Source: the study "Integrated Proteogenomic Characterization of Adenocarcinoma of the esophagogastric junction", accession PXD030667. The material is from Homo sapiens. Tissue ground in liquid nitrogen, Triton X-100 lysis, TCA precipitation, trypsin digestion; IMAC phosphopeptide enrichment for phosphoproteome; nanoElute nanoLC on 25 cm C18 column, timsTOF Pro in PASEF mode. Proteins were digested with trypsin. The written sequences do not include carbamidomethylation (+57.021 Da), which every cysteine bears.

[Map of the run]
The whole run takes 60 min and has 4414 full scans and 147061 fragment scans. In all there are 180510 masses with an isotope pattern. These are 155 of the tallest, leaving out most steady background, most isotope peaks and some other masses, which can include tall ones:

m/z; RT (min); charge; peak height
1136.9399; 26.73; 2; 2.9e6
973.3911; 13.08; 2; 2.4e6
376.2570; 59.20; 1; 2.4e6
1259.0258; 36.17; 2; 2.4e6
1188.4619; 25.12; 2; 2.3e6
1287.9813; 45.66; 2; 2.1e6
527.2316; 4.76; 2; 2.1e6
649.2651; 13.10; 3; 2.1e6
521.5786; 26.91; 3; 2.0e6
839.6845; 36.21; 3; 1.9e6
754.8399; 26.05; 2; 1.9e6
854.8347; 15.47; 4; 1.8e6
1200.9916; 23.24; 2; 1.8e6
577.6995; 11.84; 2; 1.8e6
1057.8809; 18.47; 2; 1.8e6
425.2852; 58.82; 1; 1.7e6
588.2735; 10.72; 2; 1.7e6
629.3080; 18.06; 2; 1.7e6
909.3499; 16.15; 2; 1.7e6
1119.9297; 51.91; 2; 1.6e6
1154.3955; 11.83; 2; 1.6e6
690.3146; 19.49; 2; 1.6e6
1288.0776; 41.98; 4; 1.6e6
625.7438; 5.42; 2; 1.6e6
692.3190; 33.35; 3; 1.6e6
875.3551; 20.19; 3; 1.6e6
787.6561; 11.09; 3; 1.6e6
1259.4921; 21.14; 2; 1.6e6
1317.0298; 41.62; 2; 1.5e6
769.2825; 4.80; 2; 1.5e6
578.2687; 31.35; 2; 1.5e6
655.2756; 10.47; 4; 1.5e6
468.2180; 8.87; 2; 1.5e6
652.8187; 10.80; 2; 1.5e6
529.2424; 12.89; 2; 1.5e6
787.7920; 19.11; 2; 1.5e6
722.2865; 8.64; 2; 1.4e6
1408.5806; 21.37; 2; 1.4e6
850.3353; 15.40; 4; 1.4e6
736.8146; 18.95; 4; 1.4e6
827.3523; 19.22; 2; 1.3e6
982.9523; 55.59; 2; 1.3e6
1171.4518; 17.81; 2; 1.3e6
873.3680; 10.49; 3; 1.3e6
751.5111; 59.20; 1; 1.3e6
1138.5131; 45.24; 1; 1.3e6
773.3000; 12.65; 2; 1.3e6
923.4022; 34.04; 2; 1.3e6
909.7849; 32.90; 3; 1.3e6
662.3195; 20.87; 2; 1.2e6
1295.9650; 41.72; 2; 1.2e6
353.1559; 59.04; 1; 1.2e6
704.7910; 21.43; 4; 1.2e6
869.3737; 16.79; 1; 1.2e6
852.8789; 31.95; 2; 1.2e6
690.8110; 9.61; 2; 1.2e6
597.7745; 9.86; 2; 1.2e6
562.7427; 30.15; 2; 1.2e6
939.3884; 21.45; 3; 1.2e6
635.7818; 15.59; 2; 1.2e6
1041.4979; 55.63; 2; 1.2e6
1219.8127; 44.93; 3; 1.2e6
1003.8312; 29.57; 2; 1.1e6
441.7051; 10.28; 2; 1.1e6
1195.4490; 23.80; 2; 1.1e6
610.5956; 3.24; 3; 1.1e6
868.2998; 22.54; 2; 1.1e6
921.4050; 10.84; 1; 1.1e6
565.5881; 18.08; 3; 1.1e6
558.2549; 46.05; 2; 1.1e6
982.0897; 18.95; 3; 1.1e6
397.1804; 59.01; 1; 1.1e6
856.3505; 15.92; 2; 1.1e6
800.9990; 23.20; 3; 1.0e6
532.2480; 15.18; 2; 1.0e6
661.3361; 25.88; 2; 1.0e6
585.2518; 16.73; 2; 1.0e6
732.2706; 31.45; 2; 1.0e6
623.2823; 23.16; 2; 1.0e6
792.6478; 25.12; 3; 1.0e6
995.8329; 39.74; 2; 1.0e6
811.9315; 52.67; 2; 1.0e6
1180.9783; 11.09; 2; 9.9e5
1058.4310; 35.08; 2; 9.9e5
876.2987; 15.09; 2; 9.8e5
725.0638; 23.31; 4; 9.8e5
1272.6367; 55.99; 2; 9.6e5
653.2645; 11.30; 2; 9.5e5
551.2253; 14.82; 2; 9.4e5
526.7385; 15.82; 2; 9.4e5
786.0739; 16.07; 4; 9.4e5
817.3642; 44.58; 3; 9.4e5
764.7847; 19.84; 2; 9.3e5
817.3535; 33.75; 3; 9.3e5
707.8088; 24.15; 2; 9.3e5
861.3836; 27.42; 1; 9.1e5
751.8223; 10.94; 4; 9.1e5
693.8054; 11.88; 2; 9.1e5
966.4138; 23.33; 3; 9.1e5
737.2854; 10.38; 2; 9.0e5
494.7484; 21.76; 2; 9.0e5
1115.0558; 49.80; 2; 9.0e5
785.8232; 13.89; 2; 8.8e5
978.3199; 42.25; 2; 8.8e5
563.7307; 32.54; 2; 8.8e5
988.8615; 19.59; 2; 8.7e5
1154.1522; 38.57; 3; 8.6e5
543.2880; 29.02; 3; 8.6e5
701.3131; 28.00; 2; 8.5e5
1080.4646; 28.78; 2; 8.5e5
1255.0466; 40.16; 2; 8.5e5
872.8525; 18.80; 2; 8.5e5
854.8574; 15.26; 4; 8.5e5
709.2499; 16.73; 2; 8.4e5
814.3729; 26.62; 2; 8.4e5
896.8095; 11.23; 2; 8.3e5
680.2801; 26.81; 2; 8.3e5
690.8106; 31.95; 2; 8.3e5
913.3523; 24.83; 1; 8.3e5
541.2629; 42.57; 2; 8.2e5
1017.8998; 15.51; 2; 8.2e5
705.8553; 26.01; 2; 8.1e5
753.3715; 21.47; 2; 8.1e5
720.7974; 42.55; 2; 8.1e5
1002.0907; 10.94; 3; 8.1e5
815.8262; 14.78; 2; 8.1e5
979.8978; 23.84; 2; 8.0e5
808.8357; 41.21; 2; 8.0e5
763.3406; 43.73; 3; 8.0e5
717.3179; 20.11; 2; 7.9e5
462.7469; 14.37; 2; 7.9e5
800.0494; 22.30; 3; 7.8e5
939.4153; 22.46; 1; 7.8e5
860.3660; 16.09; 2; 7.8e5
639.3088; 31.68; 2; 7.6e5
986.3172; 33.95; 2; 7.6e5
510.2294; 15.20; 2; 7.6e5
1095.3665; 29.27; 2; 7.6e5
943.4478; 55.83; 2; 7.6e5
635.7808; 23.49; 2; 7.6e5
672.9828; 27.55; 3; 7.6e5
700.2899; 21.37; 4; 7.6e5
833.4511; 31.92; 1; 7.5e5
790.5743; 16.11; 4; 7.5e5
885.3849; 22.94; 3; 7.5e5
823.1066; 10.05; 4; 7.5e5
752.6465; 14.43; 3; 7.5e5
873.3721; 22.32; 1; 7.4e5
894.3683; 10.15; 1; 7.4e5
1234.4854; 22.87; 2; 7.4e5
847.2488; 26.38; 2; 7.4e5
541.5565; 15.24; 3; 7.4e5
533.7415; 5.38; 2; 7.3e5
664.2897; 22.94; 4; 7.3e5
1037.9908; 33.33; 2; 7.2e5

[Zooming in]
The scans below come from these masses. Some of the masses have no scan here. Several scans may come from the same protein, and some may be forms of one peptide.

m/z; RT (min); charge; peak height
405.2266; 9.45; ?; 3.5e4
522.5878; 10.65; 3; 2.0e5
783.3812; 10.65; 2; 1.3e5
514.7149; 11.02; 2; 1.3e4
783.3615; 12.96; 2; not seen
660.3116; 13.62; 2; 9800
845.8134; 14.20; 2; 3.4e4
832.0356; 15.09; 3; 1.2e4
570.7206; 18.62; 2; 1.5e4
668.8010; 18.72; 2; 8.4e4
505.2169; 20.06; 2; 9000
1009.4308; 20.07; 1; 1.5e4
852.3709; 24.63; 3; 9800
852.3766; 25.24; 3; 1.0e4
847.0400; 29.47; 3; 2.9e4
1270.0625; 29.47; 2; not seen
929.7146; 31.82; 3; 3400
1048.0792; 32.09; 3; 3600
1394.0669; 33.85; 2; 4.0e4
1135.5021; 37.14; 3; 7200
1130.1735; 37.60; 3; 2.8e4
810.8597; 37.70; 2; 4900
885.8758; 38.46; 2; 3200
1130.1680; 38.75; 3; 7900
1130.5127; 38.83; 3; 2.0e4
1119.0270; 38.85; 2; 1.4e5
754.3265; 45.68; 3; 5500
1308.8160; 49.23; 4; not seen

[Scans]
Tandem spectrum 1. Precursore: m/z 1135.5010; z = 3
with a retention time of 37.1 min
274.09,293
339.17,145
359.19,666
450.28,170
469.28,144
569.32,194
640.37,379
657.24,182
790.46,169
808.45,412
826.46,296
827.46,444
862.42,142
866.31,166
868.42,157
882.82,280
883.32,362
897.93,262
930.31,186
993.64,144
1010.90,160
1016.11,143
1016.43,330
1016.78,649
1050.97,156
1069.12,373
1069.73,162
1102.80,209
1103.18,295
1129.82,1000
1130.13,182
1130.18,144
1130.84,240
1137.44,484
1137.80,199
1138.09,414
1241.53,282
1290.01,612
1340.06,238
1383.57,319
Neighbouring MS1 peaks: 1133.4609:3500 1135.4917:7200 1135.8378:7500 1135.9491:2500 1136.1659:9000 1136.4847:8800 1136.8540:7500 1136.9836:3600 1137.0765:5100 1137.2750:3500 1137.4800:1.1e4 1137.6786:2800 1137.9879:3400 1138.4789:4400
Assignment: TVGTPIASVPGSTNTGTVPGSEKDSDSM(+15.99)ET(+79.97)EEK, probability 20% / TVGTPIASVPGSTNTGTVPGSEKDSDS(+79.97)M(+15.99)ETEEK, probability 20% / TVGTPIASVPGSTNTGTVPGSEKDS(+79.97)DSM(+15.99)ETEEK, probability 15% / another sequence or form, probability 45%
Positional isomers that this scan does not fully resolve.
Protein: 26S proteasome non-ATPase regulatory subunit 1 (PSMD1, Q99460), if the peptide is right
What each peak is (first sequence): b4 (359.19); b6 (569.32); b7 (640.37); b9-H2O (808.45); b9 (826.46); y15^2 (882.82); y15^2 M+1 (883.32); p-NH3^3 (1129.82); y24^2 (1290.01)

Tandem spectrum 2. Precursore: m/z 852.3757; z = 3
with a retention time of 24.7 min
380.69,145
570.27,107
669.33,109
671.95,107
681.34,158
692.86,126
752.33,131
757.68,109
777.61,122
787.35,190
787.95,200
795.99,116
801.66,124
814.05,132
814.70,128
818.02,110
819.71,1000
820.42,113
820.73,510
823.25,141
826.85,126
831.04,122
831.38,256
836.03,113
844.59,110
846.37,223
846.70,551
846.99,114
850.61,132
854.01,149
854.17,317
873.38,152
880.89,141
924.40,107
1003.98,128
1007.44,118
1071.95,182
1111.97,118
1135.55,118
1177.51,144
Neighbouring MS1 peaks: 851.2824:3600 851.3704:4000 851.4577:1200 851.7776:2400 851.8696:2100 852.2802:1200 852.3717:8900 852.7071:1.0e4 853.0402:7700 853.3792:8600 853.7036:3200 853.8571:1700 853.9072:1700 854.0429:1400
Assignment: GMIIEHEGDRPSS(+79.97)KTEIEM(+15.99)DGK, probability 25% / GMIIEHEGDRPSSKT(+79.97)EIEM(+15.99)DGK, probability 20% / GMIIEHEGDRPS(+79.97)SKTEIEM(+15.99)DGK, probability 10% / another sequence or form, probability 45%
Positional isomers that this scan does not fully resolve.
Protein: Sodium/calcium exchanger 1 (SLC8A1, P32418), if the peptide is right
What each peak is (first sequence): b6 (681.34); y13^2 (787.35); p-H3PO4^3 (819.71); p-CH4SO^3 (831.04); p-CH4SO^3 M+1 (831.38); p-H2O^3 (846.37); p-NH3^3 (846.70); y15^2 (873.38); b16^2 (924.40); y10-H3PO4 (1135.55)

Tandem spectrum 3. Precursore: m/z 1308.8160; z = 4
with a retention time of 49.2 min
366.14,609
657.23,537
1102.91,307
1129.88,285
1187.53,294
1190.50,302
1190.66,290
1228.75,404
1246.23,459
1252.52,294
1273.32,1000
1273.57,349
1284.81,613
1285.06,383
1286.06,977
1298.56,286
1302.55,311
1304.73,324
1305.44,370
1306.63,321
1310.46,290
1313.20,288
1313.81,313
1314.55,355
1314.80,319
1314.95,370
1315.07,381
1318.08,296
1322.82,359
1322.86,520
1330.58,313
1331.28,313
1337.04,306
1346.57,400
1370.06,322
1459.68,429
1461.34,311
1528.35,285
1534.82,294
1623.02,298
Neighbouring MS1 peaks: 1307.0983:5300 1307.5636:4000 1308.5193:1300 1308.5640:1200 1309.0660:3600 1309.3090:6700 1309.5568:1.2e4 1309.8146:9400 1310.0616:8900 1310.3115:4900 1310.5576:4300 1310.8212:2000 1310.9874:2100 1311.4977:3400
Assignment: no confident match

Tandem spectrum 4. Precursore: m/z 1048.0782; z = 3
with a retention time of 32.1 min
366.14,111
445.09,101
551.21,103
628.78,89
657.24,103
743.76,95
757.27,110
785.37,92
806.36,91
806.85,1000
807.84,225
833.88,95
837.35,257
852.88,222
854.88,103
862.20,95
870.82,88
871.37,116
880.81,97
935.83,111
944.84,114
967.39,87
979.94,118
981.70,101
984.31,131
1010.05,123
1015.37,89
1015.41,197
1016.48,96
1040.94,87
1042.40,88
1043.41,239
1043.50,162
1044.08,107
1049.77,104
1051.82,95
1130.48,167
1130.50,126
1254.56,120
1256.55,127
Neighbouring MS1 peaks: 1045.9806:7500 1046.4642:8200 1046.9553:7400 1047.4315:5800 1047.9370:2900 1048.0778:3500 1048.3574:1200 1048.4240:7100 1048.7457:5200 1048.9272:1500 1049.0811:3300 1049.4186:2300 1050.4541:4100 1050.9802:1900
Assignment: unidentified

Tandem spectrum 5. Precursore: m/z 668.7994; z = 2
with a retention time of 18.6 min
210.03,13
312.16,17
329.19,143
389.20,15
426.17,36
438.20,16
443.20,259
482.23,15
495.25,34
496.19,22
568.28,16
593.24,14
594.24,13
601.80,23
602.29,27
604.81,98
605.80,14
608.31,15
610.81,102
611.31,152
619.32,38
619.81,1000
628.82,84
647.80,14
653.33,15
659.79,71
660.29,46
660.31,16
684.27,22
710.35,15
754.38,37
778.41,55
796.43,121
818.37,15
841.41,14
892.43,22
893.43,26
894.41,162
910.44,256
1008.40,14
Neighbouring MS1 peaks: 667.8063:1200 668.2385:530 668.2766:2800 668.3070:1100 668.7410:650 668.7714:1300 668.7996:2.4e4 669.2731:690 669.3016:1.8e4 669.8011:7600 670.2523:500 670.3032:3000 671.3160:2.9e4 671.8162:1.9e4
Assignment: RGNDPLTSS(+79.97)PGR, probability 90%
Protein: DNA replication licensing factor MCM2 (MCM2, P49736)
What each peak is: y3-NH3 (312.16); y3 (329.19); b4-NH3 (426.17); b4 (443.20); y4 (496.19); p-H3PO4^2 (619.81); b6 (653.33); p-H2O^2 (659.79); p-NH3^2 (660.29); y6 (684.27); b7 (754.38); y8-H3PO4 (796.43); b8 (841.41); y8 (894.41); b9-H3PO4 (910.44); b9 (1008.40)

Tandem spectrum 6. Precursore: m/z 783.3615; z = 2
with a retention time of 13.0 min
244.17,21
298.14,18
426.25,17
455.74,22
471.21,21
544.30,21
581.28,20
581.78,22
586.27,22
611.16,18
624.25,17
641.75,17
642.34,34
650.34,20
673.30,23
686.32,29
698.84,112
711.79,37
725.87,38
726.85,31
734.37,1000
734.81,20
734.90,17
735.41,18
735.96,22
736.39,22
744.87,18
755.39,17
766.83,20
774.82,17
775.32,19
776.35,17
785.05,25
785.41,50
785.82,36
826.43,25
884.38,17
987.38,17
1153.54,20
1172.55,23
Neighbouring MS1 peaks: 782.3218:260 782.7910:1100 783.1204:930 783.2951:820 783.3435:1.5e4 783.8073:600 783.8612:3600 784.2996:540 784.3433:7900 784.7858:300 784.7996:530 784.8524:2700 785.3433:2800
Assignment: VS(+79.97)KQEEASGGPTAPK, probability 55% / another sequence or form, probability 45%
Protein: Vasodilator-stimulated phosphoprotein (VASP, P50552), if the peptide is right
What each peak is: y13^2 (650.34); p-H3PO4^2 (734.37); y9 (785.41); b12-H3PO4 (1153.54)

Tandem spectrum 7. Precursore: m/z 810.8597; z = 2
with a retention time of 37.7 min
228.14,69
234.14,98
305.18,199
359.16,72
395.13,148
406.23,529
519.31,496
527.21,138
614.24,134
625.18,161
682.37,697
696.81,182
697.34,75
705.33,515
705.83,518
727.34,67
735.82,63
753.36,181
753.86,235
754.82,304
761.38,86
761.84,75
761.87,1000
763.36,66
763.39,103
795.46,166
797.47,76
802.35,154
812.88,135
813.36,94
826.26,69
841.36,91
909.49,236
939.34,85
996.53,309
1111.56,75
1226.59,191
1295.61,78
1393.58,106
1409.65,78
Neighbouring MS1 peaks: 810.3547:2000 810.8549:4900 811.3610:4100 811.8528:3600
Assignment: INS(+79.97)DDSNLYLTASK, probability 99%
Protein: Ras-related protein Rab-34 (RAB34, Q9BZG1)
What each peak is: b2 (228.14); y2 (234.14); y3 (305.18); b3 (395.13); y4 (406.23); y5 (519.31); b5-H3PO4 (527.21); b6-H3PO4 (614.24); b5 (625.18); y6 (682.37); y13-H3PO4^2 (705.33); y13-H3PO4^2 M+1 (705.83); p-H3PO4^2 (761.87); y7 (795.46); p-NH3^2 (802.35); b7 (826.26); b8-H3PO4 (841.36); y8 (909.49); b8 (939.34); y9 (996.53); y10 (1111.56); y11 (1226.59); y12-H3PO4 (1295.61); y12 (1393.58); y13-H3PO4 (1409.65)

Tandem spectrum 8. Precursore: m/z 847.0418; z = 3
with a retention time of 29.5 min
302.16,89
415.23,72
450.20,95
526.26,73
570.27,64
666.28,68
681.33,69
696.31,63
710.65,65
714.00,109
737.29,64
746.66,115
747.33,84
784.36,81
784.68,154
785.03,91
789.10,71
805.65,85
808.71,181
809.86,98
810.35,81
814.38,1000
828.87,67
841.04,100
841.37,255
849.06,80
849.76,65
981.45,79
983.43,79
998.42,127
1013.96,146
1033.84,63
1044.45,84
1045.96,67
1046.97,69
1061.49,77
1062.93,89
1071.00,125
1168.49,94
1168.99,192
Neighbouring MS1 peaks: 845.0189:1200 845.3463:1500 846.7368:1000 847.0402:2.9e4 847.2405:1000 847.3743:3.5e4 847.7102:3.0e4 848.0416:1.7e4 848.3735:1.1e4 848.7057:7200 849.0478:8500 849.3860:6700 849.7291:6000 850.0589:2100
Assignment: GMIIEHEGDRPSS(+79.97)KTEIEMDGK, probability 50% / GMIIEHEGDRPS(+79.97)SKTEIEMDGK, probability 25% / GMIIEHEGDRPSSKT(+79.97)EIEMDGK, probability 10%
Positional isomers that this scan does not fully resolve.
Protein: Sodium/calcium exchanger 1 (SLC8A1, P32418)
What each peak is (first sequence): b3 (302.16); b4 (415.23); y4 (450.20); b5-H2O (526.26); b6 (681.33); b13-H3PO4^2 (696.31); y19^3 (746.66); y20^3 (784.36); p-H3PO4^3 (814.38); p-H2O^3 (841.04); p-NH3^3 (841.37); y17^2 (998.42); y18-H3PO4^2 (1013.96); y18^2 (1062.93); b20^2 (1168.49); b20^2 M+1 (1168.99)

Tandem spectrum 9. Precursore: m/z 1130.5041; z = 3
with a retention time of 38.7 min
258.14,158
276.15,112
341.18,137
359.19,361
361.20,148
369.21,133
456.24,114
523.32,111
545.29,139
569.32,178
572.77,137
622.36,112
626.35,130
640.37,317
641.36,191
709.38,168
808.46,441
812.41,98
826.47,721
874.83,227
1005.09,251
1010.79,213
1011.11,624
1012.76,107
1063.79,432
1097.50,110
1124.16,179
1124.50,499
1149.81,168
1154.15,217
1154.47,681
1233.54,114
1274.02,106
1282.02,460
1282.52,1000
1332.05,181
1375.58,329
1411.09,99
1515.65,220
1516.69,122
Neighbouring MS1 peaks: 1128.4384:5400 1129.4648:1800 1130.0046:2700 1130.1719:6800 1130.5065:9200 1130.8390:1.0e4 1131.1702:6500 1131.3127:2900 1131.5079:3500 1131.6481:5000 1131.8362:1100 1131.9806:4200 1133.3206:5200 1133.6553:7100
Assignment: TVGTPIASVPGSTNTGTVPGSEKDSDS(+79.97)METEEK via the M+1 peak, probability 35% / TVGTPIASVPGSTNTGTVPGSEKDSDSMET(+79.97)EEK via the M+1 peak, probability 20% / TVGTPIASVPGSTNTGTVPGSEKDS(+79.97)DSMETEEK via the M+1 peak, probability 20% / TVGTPIASVPGSTNTGTVPGS(+79.97)EKDSDSMETEEK via the M+1 peak, probability 5% / another sequence or form, probability 20%
Positional isomers that this scan does not fully resolve.
Protein: 26S proteasome non-ATPase regulatory subunit 1 (PSMD1, Q99460)
What each peak is (first sequence): b3 (258.14); y2 (276.15); b4-H2O (341.18); b4 (359.19); b5 (456.24); b6 (569.32); b7-H2O (622.36); b7 (640.37); b8-H2O (709.38); b9-H2O (808.46); b9 (826.47); y15^2 (874.83); p-H3PO4^3 (1097.50); p-H2O^3 (1124.16); p-NH3^3 (1124.50); y24^2 (1282.02); y24^2 M+1 (1282.52); y29^2 (1515.65)

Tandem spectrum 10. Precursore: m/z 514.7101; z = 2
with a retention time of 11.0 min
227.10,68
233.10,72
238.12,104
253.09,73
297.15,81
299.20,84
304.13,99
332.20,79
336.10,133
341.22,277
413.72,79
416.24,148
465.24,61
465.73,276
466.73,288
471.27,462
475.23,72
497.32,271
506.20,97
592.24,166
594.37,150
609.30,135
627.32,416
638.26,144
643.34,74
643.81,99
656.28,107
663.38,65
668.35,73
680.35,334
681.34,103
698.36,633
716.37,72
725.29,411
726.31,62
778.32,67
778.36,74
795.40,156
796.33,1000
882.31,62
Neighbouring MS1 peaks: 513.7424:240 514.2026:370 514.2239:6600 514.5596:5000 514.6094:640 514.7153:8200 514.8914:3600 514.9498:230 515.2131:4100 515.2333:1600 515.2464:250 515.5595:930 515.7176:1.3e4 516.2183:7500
Assignment: TMASS(+79.97)PAQR, probability 98%
Protein: DNA replication licensing factor MCM2 (MCM2, P49736)
What each peak is: b2 (233.10); internal PAQ (297.15); b3 (304.13); internal S(+79.97)PA (336.10); p-H3PO4^2 (465.73); y4 (471.27); p-NH3^2 (506.20); y6-H3PO4 (627.32); y5 (638.26); y7-H3PO4 (698.36); y6 (725.29); y7-H2O (778.32); y7 (796.33)

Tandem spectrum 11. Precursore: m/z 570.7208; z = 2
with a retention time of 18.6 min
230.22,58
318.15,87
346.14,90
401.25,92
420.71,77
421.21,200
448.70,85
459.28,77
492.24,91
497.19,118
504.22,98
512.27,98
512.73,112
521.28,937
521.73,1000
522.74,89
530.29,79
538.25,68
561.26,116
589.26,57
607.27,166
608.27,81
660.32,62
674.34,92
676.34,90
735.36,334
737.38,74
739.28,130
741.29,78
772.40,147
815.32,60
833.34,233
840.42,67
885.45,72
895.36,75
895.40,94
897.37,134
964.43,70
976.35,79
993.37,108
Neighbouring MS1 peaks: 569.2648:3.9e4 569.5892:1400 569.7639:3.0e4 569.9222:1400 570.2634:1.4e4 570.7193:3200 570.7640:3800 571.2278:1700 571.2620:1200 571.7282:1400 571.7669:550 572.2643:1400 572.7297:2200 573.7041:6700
Assignment: FCKDT(+79.97)FDK, probability 99%
Protein: Ras-related protein Rab-34 (RAB34, Q9BZG1)
What each peak is: y4-H3PO4 (492.24); y7^2 (497.19); p-H3PO4^2 (521.73); y5-H3PO4 (607.27); y6-H3PO4 (735.36); y6-H2O (815.32); y6 (833.34); y7-H3PO4 (895.40); y7-NH3 (976.35); y7 (993.37)

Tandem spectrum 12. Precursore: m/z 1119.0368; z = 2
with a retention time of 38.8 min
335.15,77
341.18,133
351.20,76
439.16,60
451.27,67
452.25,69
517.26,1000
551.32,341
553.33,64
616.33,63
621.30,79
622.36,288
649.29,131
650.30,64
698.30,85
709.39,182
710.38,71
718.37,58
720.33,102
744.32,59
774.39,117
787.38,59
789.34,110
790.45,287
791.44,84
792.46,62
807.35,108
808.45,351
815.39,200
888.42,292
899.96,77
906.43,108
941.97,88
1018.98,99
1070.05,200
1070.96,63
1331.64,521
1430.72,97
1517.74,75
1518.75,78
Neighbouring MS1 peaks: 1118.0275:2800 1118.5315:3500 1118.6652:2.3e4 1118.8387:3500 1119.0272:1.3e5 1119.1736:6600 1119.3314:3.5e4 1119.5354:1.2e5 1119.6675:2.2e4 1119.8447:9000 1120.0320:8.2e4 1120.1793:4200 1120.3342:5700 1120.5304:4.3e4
Assignment: TVGT(+79.97)PIASVPGSTNTGTVPGSEK, probability 85% / another sequence or form, probability 15%
Protein: 26S proteasome non-ATPase regulatory subunit 1 (PSMD1, Q99460)
What each peak is: b4-H3PO4 (341.18); b4 (439.16); y5 (517.26); b6-H3PO4 (551.32); y6 (616.33); a6 (621.30); b7-H3PO4 (622.36); b6 (649.29); b8-H3PO4 (709.39); b7 (720.33); y8 (774.39); b8-H2O (789.34); b8 (807.35); b9-H3PO4 (808.45); b9-H2O (888.42); y19^2 (899.96); b9 (906.43); y21^2 (1018.98); p-H3PO4^2 (1070.05); y14 (1331.64); y15 (1430.72); y16 (1517.74); y16 M+1 (1518.75)

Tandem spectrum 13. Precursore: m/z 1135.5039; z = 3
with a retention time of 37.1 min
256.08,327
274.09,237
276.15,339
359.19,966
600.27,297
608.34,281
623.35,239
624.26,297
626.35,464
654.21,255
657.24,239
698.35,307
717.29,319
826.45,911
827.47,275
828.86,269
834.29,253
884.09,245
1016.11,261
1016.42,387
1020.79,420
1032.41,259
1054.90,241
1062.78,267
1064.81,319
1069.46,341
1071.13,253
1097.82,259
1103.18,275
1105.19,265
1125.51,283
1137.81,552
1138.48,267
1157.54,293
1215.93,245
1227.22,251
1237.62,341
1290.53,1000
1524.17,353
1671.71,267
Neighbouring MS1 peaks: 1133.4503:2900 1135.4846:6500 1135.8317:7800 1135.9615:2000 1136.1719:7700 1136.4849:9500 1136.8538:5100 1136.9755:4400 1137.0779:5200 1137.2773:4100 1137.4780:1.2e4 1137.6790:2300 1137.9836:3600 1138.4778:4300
Assignment: TVGTPIASVPGSTNTGTVPGSEKDSDS(+79.97)M(+15.99)ETEEK, probability 20% / TVGTPIASVPGSTNTGTVPGSEKDS(+79.97)DSM(+15.99)ETEEK, probability 15% / TVGTPIASVPGSTNTGTVPGSEKDSDSM(+15.99)ET(+79.97)EEK, probability 15% / TVGTPIASVPGSTNTGTVPGS(+79.97)EKDSDSM(+15.99)ETEEK, probability 5% / another sequence or form, probability 45%
Positional isomers that this scan does not fully resolve.
Protein: 26S proteasome non-ATPase regulatory subunit 1 (PSMD1, Q99460), if the peptide is right
What each peak is (first sequence): y2 (276.15); b4 (359.19); b9 (826.45); y14^2 (834.29)

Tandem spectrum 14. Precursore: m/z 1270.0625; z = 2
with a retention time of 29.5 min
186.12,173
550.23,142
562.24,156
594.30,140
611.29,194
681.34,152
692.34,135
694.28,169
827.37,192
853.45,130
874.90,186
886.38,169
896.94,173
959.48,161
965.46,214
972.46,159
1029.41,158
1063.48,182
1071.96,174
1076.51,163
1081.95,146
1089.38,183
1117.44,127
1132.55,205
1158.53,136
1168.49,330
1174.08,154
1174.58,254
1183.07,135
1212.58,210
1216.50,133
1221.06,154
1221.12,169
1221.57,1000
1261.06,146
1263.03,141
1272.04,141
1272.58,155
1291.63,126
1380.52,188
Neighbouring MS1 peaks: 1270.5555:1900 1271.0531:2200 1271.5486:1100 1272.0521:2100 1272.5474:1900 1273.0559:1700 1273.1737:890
Assignment: GMIIEHEGDRPSS(+79.97)KTEIEMDGK, probability 25% / GMIIEHEGDRPS(+79.97)SKTEIEMDGK, probability 25% / GMIIEHEGDRPSSKT(+79.97)EIEMDGK, probability 10% / another sequence or form, probability 40%
Positional isomers that this scan does not fully resolve.
Protein: Sodium/calcium exchanger 1 (SLC8A1, P32418), if the peptide is right
What each peak is (first sequence): b6 (681.34); y6 (692.34); b20^2 (1168.49); p-H3PO4^2 (1221.06); p-H2O^2 (1261.06)

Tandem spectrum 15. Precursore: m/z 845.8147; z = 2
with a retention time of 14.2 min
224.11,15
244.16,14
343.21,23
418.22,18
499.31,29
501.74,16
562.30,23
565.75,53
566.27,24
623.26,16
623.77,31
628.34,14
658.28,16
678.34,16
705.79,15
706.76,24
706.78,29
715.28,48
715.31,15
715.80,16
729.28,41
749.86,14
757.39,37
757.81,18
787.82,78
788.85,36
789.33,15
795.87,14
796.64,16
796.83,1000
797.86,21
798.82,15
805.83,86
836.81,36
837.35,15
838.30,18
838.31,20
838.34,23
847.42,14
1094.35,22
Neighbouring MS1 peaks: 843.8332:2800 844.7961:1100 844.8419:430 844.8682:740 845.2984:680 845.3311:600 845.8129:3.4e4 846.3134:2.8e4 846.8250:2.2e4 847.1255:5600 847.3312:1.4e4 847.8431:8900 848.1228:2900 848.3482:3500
Assignment: YDS(+79.97)DEEDEERPAR, probability 40% / another sequence or form, probability 60%
Protein: DNA replication licensing factor MCM2 (MCM2, P49736), if the peptide is right
What each peak is: y3 (343.21); y4 (499.31); y9^2 (565.75); y10^2 (623.26); y5 (628.34); y11^2 (706.78); y12-H3PO4^2 (715.31); y12-H3PO4^2 M+1 (715.80); y6 (757.39); p-H3PO4^2 (796.83); p-H2O^2 (836.81); b9-H3PO4 (1094.35)

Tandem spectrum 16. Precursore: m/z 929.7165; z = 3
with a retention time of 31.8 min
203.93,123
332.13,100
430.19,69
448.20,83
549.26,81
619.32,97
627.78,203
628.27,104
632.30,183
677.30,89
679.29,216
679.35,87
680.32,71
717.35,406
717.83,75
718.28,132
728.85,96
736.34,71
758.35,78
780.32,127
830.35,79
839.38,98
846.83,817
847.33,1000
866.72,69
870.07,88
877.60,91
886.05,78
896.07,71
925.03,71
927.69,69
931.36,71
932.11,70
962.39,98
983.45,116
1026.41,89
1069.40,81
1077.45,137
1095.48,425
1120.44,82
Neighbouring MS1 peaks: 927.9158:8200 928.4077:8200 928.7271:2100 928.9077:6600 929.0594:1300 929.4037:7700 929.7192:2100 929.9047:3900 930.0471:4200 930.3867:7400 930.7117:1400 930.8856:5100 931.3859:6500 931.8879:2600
Assignment: SSSSVTTSETQPCT(+79.97)PSSSDYSDLQR, probability 80% / another sequence or form, probability 20%
Protein: Vasodilator-stimulated phosphoprotein (VASP, P50552), if the peptide is right
What each peak is: b5-H2O (430.19); b5 (448.20); b6 (549.26); y11^2 (627.78); b7-H2O (632.30); y12^2 (718.28); y14^2 (846.83); y14^2 M+1 (847.33); y8 (983.45); b11 (1095.48)

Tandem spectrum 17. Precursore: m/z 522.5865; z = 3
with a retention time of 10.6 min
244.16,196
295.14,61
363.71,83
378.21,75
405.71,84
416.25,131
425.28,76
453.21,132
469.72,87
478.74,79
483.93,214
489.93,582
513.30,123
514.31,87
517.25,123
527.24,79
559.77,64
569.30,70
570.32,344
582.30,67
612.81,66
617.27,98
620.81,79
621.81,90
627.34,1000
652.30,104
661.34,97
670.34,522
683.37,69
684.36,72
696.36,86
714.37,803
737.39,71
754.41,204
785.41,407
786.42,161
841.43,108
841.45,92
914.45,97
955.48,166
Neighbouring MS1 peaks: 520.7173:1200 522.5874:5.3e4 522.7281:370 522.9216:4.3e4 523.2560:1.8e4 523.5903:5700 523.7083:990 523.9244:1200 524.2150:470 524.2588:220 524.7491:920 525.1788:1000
Assignment: VS(+79.97)KQEEASGGPTAPK, probability 90%
Protein: Vasodilator-stimulated phosphoprotein (VASP, P50552)
What each peak is: y2 (244.16); y4 (416.25); y5 (513.30); y6 (570.32); y7 (627.34); y8-H2O (696.36); y8 (714.37); y9 (785.41); y10 (914.45)

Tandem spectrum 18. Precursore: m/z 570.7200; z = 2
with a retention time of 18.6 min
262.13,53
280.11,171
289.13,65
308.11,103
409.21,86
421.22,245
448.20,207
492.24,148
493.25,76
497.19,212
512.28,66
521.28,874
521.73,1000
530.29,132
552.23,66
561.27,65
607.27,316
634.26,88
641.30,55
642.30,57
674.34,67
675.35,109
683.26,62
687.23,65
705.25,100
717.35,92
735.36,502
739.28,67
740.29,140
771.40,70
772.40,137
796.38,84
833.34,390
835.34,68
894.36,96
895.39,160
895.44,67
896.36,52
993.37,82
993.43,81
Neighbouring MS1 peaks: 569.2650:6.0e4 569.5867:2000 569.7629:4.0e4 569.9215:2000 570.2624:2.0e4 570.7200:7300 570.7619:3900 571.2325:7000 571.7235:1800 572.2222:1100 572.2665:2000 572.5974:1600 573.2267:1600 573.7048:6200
Same precursor as scan 11 and at about the same time. Shared peaks include that scan's y6, y7 and y7^2.
Assignment: FCKDT(+79.97)FDK, probability 99%
Protein: Ras-related protein Rab-34 (RAB34, Q9BZG1)
What each peak is: a2 (280.11); internal CK (289.13); b2 (308.11); y3 (409.21); y7-H3PO4^2 (448.20); y4-H3PO4 (492.24); y7^2 (497.19); p-H3PO4^2 (521.73); y5-H3PO4 (607.27); b5-H3PO4 (634.26); y5-H2O (687.23); y5 (705.25); y6-H3PO4 (735.36); y6 (833.34); y7-H3PO4 (895.39); b7-H3PO4 (896.36); y7 (993.37)

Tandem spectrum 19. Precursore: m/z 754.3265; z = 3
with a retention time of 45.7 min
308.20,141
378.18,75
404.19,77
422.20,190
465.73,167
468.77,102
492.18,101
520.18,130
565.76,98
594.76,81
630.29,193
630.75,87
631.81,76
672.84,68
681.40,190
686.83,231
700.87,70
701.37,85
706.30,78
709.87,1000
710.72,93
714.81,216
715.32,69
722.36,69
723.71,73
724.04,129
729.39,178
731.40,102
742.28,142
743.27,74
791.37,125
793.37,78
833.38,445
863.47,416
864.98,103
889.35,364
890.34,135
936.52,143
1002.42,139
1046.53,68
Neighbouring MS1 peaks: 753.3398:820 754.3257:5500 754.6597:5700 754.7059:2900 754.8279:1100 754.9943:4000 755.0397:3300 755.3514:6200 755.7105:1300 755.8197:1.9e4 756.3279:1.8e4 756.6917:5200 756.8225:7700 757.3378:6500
Assignment: GHPDLQGQPAEEIFES(+79.97)VGDR, probability 90%
Protein: Protein ERGIC-53 (LMAN1, P49257)
What each peak is: b9^2 (465.73); b11^2 (565.76); b12^2 (630.29); y10^2 (630.75); b13^2 (686.83); y12-NH3^2 (706.30); y12^2 (714.81); y6 (742.28); y7-H3PO4 (791.37); b8 (833.38); y7 (889.35); y8 (1002.42)

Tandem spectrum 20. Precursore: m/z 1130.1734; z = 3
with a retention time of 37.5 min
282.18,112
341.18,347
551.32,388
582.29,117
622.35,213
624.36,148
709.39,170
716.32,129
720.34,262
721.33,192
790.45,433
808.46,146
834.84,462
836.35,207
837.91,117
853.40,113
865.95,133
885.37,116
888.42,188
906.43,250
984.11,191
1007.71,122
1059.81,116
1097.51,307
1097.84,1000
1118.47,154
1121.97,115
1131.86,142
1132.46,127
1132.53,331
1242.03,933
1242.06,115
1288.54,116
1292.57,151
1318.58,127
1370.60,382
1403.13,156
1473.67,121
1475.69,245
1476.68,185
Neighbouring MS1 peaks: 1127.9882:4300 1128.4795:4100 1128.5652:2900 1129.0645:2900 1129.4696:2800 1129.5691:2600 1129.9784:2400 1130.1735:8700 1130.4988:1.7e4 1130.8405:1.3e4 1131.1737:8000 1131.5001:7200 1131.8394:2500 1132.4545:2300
Assignment: TVGT(+79.97)PIASVPGSTNTGTVPGSEKDSDSMETEEK, probability 35% / T(+79.97)VGTPIASVPGSTNTGTVPGSEKDSDSMETEEK, probability 25% / another sequence or form, probability 40%
Positional isomers that this scan does not fully resolve.
Protein: 26S proteasome non-ATPase regulatory subunit 1 (PSMD1, Q99460), if the peptide is right
What each peak is (first sequence): b4-H3PO4 (341.18); b6-H3PO4 (551.32); b7-H3PO4 (622.35); b8-H3PO4 (709.39); b7 (720.34); b9-H3PO4 (808.46); y15^2 (834.84); y7-NH3 (836.35); b9-H2O (888.42); b9 (906.43); p-H3PO4^3 (1097.51); p-H3PO4^3 M+1 (1097.84); y24^2 (1242.03); y27^2 (1370.60); y29^2 (1475.69)

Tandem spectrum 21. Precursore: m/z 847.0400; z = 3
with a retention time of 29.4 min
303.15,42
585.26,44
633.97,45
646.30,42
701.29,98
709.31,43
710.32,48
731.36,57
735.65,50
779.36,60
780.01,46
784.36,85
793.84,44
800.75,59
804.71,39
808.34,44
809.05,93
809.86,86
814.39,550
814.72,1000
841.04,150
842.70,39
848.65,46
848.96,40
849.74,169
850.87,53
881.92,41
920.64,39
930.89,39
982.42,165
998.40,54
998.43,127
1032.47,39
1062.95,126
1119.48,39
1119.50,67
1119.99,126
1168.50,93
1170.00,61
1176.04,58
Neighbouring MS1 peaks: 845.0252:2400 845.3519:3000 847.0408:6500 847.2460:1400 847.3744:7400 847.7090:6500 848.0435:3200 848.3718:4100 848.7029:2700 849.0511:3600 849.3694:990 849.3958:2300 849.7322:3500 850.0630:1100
Assignment: GMIIEHEGDRPSSKT(+79.97)EIEMDGK, probability 35% / GMIIEHEGDRPSS(+79.97)KTEIEMDGK, probability 30% / GMIIEHEGDRPS(+79.97)SKTEIEMDGK, probability 20%
Positional isomers that this scan does not fully resolve.
Protein: Sodium/calcium exchanger 1 (SLC8A1, P32418)
What each peak is (first sequence): y12^2 (701.29); y13^2 (779.36); y20^3 (784.36); p-H3PO4^3 (814.39); p-H3PO4^3 M+1 (814.72); p-H2O^3 (841.04); b15-H2O^2 (850.87); b9 (982.42); y17^2 (998.43); y18^2 (1062.95); y19^2 (1119.50); y19^2 M+1 (1119.99); b20^2 (1168.50); y20^2 (1176.04)

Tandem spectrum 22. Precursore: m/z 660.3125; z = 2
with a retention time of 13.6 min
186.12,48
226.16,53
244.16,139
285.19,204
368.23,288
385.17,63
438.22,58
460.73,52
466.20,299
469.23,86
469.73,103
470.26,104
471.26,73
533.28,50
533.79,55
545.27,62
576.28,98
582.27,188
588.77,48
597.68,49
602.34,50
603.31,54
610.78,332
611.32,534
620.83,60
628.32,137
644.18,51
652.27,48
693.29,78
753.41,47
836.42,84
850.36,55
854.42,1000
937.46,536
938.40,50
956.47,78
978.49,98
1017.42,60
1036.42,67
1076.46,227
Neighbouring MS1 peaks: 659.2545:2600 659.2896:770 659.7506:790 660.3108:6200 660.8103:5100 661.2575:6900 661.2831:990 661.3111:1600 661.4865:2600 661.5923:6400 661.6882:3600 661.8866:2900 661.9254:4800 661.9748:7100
Assignment: VGKT(+79.97)PEASPEPK, probability 99%
Protein: 26S proteasome non-ATPase regulatory subunit 1 (PSMD1, Q99460)
What each peak is: y2 (244.16); b3 (285.19); b4-H3PO4 (368.23); b4 (466.20); y9-H3PO4^2 (469.23); y4 (470.26); y10-H3PO4^2 (533.28); y10^2 (582.27); y11^2 (610.78); p-H3PO4^2 (611.32); y6 (628.32); y8-H2O (836.42); b8 (850.36); y8 (854.42); y9-H3PO4 (937.46); b10-H3PO4 (978.49); y9-H2O (1017.42); b10 (1076.46)

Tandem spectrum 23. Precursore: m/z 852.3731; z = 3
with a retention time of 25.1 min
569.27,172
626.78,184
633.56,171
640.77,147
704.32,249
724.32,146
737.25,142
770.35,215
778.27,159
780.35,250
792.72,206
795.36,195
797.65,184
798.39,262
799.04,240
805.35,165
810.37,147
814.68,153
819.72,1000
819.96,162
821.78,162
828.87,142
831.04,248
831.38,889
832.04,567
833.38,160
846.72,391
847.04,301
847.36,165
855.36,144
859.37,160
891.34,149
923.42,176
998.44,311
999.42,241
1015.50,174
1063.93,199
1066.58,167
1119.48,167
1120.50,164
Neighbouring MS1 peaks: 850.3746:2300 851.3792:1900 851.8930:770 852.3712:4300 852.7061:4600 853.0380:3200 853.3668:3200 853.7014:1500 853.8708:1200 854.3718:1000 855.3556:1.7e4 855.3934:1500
Assignment: GM(+15.99)IIEHEGDRPSS(+79.97)KTEIEMDGK, probability 30% / GM(+15.99)IIEHEGDRPS(+79.97)SKTEIEMDGK, probability 15% / GM(+15.99)IIEHEGDRPSSKT(+79.97)EIEMDGK, probability 10% / another sequence or form, probability 45%
Positional isomers that this scan does not fully resolve.
Protein: Sodium/calcium exchanger 1 (SLC8A1, P32418), if the peptide is right
What each peak is (first sequence): b13-H3PO4^2 (704.32); y13-H2O^2 (770.35); p-H3PO4^3 (819.72); p-CH4SO^3 (831.04); p-NH3^3 (846.72); b15-NH3^2 (859.37); b9 (998.44); y19^2 (1119.48)

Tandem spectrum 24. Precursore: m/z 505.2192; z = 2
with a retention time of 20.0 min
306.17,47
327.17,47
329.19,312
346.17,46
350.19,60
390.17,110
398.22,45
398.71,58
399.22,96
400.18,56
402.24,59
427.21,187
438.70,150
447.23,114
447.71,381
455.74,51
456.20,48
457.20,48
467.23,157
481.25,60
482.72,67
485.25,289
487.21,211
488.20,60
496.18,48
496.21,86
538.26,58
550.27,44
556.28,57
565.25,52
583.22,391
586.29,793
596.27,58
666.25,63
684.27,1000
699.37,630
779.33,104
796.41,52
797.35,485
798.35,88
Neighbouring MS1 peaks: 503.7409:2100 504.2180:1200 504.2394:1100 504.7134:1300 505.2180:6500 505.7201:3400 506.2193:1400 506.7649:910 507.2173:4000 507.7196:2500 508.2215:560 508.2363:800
Against scan 5, this peptide measures about 327.16 Da lighter. Shared peaks include scan 5's y3, y4 and y6. Moved by the same mass: scan 5's b7 to 427.21 (b4 here).
Assignment: DPLTSS(+79.97)PGR, probability 98%
Protein: DNA replication licensing factor MCM2 (MCM2, P49736)
What each peak is: y3 (329.19); y7-H3PO4^2 (350.19); y7-H2O^2 (390.17); y4-H3PO4 (398.22); y8-H3PO4^2 (398.71); b4 (427.21); y8-H2O^2 (438.70); y8^2 (447.71); y5-H3PO4 (485.25); y4 (496.18); p-H2O^2 (496.21); y5 (583.22); y6-H3PO4 (586.29); y6-H2O (666.25); y6 (684.27); y7-H3PO4 (699.37); y7-H2O (779.33); y7 (797.35)

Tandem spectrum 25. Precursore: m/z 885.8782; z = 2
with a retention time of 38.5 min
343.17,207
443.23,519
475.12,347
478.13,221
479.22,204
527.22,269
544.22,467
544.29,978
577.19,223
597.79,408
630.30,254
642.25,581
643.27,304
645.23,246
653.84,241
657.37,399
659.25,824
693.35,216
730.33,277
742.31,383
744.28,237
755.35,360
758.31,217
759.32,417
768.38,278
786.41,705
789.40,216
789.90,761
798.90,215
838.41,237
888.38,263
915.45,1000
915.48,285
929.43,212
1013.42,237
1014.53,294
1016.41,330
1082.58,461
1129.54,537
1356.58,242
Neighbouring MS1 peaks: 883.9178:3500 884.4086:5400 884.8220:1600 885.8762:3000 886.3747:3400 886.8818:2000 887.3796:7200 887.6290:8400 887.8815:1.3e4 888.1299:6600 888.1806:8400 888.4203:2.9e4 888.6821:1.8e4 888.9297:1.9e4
Assignment: ALDDEDVEELTAS(+79.97)QR, probability 98%
Protein: DNA replication licensing factor MCM2 (MCM2, P49736)
What each peak is: y4-H3PO4 (443.23); internal DDED (475.12); b5 (544.22); y5-H3PO4 (544.29); y5 (642.25); y6-H3PO4 (657.37); b6 (659.25); y6 (755.35); b7 (758.31); y7-H3PO4 (786.41); y8-H3PO4 (915.45); y8 (1013.42); y9-H3PO4 (1014.53); b9 (1016.41); y10-H3PO4 (1129.54); y11 (1356.58)

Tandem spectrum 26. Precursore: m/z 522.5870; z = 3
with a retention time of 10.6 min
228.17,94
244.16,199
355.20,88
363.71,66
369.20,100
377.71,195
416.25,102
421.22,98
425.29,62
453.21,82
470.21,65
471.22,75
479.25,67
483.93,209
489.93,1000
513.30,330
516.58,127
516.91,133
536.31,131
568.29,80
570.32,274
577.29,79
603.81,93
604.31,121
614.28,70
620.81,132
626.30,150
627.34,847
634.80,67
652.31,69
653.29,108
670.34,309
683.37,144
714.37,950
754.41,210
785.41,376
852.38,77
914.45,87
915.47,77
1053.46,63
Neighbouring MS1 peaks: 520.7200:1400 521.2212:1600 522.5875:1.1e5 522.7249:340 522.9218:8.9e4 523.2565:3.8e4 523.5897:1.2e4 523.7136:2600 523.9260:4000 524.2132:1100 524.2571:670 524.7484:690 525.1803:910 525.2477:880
The same precursor as scan 17 and at about the same time. The peaks in common include that scan's y2, y4, y5, y6, y7, y8, y9 and y10.
Assignment: VS(+79.97)KQEEASGGPTAPK, probability 90%
Protein: Vasodilator-stimulated phosphoprotein (VASP, P50552)
What each peak is: y2 (244.16); y4 (416.25); y5 (513.30); y6 (570.32); y7 (627.34); y8 (714.37); y9 (785.41); y10 (914.45)

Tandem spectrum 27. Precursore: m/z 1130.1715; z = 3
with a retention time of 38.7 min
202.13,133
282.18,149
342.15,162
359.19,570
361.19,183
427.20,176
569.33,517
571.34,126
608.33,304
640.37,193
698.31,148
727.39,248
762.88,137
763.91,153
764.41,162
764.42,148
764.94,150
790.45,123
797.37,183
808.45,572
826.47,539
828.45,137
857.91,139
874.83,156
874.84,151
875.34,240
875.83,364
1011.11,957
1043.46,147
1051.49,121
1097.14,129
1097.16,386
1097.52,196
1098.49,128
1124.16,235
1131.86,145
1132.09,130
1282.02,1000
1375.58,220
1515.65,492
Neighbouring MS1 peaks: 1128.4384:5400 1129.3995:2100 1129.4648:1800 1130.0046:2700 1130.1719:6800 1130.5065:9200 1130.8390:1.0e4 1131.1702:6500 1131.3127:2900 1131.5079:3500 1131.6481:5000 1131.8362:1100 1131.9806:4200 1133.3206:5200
Assignment: TVGTPIASVPGSTNTGTVPGSEKDSDS(+79.97)METEEK, probability 25% / TVGTPIASVPGSTNTGTVPGSEKDSDSMET(+79.97)EEK, probability 15% / TVGTPIASVPGSTNTGTVPGSEKDS(+79.97)DSMETEEK, probability 15% / another sequence or form, probability 45%
Positional isomers that this scan does not fully resolve.
Protein: 26S proteasome non-ATPase regulatory subunit 1 (PSMD1, Q99460), if the peptide is right
What each peak is (first sequence): internal PIA (282.18); b4 (359.19); b6 (569.33); b7 (640.37); b8 (727.39); b9-H2O (808.45); b9 (826.47); y15^2 (874.83); p-H3PO4^3 (1097.52); p-H2O^3 (1124.16); y24^2 (1282.02); y29^2 (1515.65)

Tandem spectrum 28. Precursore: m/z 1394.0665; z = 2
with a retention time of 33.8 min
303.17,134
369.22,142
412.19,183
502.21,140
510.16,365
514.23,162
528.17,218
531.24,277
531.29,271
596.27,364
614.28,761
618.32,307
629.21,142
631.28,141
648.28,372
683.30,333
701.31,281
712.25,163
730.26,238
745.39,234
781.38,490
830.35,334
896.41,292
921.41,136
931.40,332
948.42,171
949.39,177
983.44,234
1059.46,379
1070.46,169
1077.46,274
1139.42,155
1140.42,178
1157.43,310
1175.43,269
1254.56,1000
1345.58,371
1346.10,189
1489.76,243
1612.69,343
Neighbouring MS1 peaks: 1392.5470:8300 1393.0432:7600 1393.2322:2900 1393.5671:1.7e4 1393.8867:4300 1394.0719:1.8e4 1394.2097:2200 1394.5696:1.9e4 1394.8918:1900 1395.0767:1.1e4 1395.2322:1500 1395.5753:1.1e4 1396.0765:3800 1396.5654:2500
Assignment: SSS(+79.97)SVTTSETQPCTPSSSDYSDLQR, probability 35% / SS(+79.97)SSVTTSETQPCTPSSSDYSDLQR, probability 30% / S(+79.97)SSSVTTSETQPCTPSSSDYSDLQR, probability 20% / SSSS(+79.97)VTTSETQPCTPSSSDYSDLQR, probability 10%
Positional isomers that this scan does not fully resolve.
Protein: Vasodilator-stimulated phosphoprotein (VASP, P50552)
What each peak is (first sequence): y2 (303.17); b5-H2O (510.16); b5 (528.17); b6-H3PO4 (531.24); y4 (531.29); y5 (618.32); b6 (629.21); b7-H2O (712.25); b7 (730.26); y6 (781.38); y7 (896.41); y16^2 (921.41); b10-H3PO4 (949.39); y8 (983.44); y9 (1070.46); b11-H3PO4 (1077.46); b11-H2O (1157.43); b11 (1175.43); y11 (1254.56); y14 (1612.69)

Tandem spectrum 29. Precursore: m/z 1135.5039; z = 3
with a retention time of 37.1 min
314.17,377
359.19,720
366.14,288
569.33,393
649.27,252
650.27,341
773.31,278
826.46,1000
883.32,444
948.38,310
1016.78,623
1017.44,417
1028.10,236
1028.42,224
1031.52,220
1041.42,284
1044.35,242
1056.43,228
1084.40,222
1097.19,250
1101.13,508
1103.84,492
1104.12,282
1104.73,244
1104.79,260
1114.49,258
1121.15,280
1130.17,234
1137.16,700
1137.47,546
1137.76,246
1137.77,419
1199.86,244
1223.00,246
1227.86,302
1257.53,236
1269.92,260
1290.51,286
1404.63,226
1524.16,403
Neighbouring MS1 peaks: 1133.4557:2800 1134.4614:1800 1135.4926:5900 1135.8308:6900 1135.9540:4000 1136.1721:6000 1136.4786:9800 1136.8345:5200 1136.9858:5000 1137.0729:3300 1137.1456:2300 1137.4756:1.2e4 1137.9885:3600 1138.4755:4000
Assignment: TVGTPIASVPGSTNTGTVPGSEKDSDS(+79.97)M(+15.99)ETEEK, probability 20% / TVGTPIASVPGSTNTGTVPGSEKDS(+79.97)DSM(+15.99)ETEEK, probability 20% / TVGTPIASVPGSTNTGTVPGSEKDSDSM(+15.99)ET(+79.97)EEK, probability 5% / another sequence or form, probability 55%
Positional isomers that this scan does not fully resolve.
Protein: 26S proteasome non-ATPase regulatory subunit 1 (PSMD1, Q99460), if the peptide is right
What each peak is (first sequence): b4 (359.19); b6 (569.33); b9 (826.46)

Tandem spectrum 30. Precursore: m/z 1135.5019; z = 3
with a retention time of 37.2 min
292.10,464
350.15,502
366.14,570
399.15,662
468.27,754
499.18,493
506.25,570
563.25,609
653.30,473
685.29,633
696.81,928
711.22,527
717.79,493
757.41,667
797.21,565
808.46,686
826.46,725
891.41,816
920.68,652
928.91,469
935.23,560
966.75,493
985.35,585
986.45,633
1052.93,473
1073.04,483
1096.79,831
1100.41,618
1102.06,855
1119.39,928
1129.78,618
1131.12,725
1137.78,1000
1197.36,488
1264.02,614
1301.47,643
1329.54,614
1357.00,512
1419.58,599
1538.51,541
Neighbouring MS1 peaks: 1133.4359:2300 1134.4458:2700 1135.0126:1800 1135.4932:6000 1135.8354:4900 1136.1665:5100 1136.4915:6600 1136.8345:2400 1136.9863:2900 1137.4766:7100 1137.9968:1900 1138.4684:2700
Assignment: TVGTPIASVPGSTNTGTVPGSEKDSDS(+79.97)M(+15.99)ETEEK, probability 20% / TVGTPIASVPGSTNTGTVPGSEKDS(+79.97)DSM(+15.99)ETEEK, probability 20% / TVGTPIASVPGSTNTGTVPGS(+79.97)EKDSDSM(+15.99)ETEEK, probability 5% / another sequence or form, probability 55%
Positional isomers that this scan does not fully resolve.
Protein: 26S proteasome non-ATPase regulatory subunit 1 (PSMD1, Q99460), if the peptide is right
What each peak is (first sequence): y4 (506.25); b9-H2O (808.46); b9 (826.46); y19-H2O^2 (1052.93)

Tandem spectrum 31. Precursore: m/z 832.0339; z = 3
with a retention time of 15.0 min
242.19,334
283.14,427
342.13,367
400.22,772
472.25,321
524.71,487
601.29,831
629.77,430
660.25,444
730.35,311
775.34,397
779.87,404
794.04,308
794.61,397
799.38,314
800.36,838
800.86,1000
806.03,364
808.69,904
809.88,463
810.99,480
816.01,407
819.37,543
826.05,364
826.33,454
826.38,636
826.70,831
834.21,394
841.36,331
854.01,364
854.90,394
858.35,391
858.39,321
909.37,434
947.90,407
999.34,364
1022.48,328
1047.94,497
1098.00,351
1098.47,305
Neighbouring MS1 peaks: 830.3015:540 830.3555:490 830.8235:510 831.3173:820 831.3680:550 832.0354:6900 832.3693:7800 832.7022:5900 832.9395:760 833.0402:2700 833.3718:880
Assignment: ATQVGEKT(+79.97)PKDESANQEEPEAR, probability 80% / ATQVGEKTPKDES(+79.97)ANQEEPEAR, probability 10%
Positional isomers that this scan does not fully resolve.
Protein: Vasodilator-stimulated phosphoprotein (VASP, P50552)
What each peak is (first sequence): b3-H2O (283.14); b4 (400.22); y4 (472.25); y5 (601.29); p-H3PO4^3 (799.38); y14^2 (800.36); y14^2 M+1 (800.86); y7-NH3 (841.36); y7 (858.39); y18^2 (1047.94)

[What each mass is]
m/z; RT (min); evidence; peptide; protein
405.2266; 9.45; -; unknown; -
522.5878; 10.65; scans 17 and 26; VS(+79.97)KQEEASGGPTAPK; VASP
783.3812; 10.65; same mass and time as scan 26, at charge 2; VS(+79.97)KQEEASGGPTAPK; VASP
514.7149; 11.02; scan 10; TMASS(+79.97)PAQR; MCM2
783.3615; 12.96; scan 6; VS(+79.97)KQEEASGGPTAPK (uncertain); VASP, if the peptide is right
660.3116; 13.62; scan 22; VGKT(+79.97)PEASPEPK; PSMD1
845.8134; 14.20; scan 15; YDS(+79.97)DEEDEERPAR (only a guess); MCM2, if the peptide is right
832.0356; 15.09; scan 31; ATQVGEKT(+79.97)PKDESANQEEPEAR (site uncertain); VASP
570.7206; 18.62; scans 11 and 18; FCKDT(+79.97)FDK; RAB34
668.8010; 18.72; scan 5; RGNDPLTSS(+79.97)PGR; MCM2
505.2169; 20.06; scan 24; DPLTSS(+79.97)PGR; MCM2
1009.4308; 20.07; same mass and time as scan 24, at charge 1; DPLTSS(+79.97)PGR; MCM2
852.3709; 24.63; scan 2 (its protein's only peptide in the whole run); GMIIEHEGDRPSS(+79.97)KTEIEM(+15.99)DGK (only a guess); SLC8A1, if the peptide is right (rests on one peptide)
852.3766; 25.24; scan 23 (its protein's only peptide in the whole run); GM(+15.99)IIEHEGDRPSS(+79.97)KTEIEMDGK (only a guess); SLC8A1, if the peptide is right (rests on one peptide)
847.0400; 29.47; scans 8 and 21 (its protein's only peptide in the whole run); GMIIEHEGDRPSS(+79.97)KTEIEMDGK (site uncertain); SLC8A1 (rests on one peptide)
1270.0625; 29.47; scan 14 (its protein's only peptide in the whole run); GMIIEHEGDRPSS(+79.97)KTEIEMDGK (only a guess); SLC8A1, if the peptide is right (rests on one peptide)
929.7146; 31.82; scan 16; SSSSVTTSETQPCT(+79.97)PSSSDYSDLQR (uncertain); VASP, if the peptide is right
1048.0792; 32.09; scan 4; unknown; -
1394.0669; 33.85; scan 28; SSS(+79.97)SVTTSETQPCTPSSSDYSDLQR (site uncertain); VASP
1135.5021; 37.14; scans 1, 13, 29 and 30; TVGTPIASVPGSTNTGTVPGSEKDSDS(+79.97)M(+15.99)ETEEK (only a guess); PSMD1, if the peptide is right
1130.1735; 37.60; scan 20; TVGT(+79.97)PIASVPGSTNTGTVPGSEKDSDSMETEEK (only a guess); PSMD1, if the peptide is right
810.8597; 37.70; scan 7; INS(+79.97)DDSNLYLTASK; RAB34
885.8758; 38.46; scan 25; ALDDEDVEELTAS(+79.97)QR; MCM2
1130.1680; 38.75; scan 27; TVGTPIASVPGSTNTGTVPGSEKDSDS(+79.97)METEEK (only a guess); PSMD1, if the peptide is right
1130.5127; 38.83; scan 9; TVGTPIASVPGSTNTGTVPGSEKDSDS(+79.97)METEEK via the M+1 peak (site uncertain); PSMD1
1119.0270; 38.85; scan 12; TVGT(+79.97)PIASVPGSTNTGTVPGSEK; PSMD1
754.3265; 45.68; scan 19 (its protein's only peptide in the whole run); GHPDLQGQPAEEIFES(+79.97)VGDR; LMAN1 (rests on one peptide)
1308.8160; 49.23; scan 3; unknown; -

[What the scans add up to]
- Scans 5, 10, 24 and 25: 4 peptides of DNA replication licensing factor MCM2 (MCM2, P49736). These scans cover residues 9-17, 19-30 and 96-110 of its 904 residues. Scan 15 may belong here too.
- Scans 7, 11 and 18: 2 peptides of Ras-related protein Rab-34 (RAB34, Q9BZG1). These scans cover residues 72-79 and 239-252 of its 259 residues.
- Scans 9, 12 and 22: 3 peptides of 26S proteasome non-ATPase regulatory subunit 1 (PSMD1, Q99460). These scans cover residues 270-302 and 308-319 of its 953 residues. Scans 1, 13, 20, 27, 29 and 30 may belong here too.
- Scans 17, 26, 28 and 31: 3 peptides of Vasodilator-stimulated phosphoprotein (VASP, P50552). These scans cover residues 238-252, 277-298 and 322-346 of its 380 residues. Scans 6 and 16 may belong here too.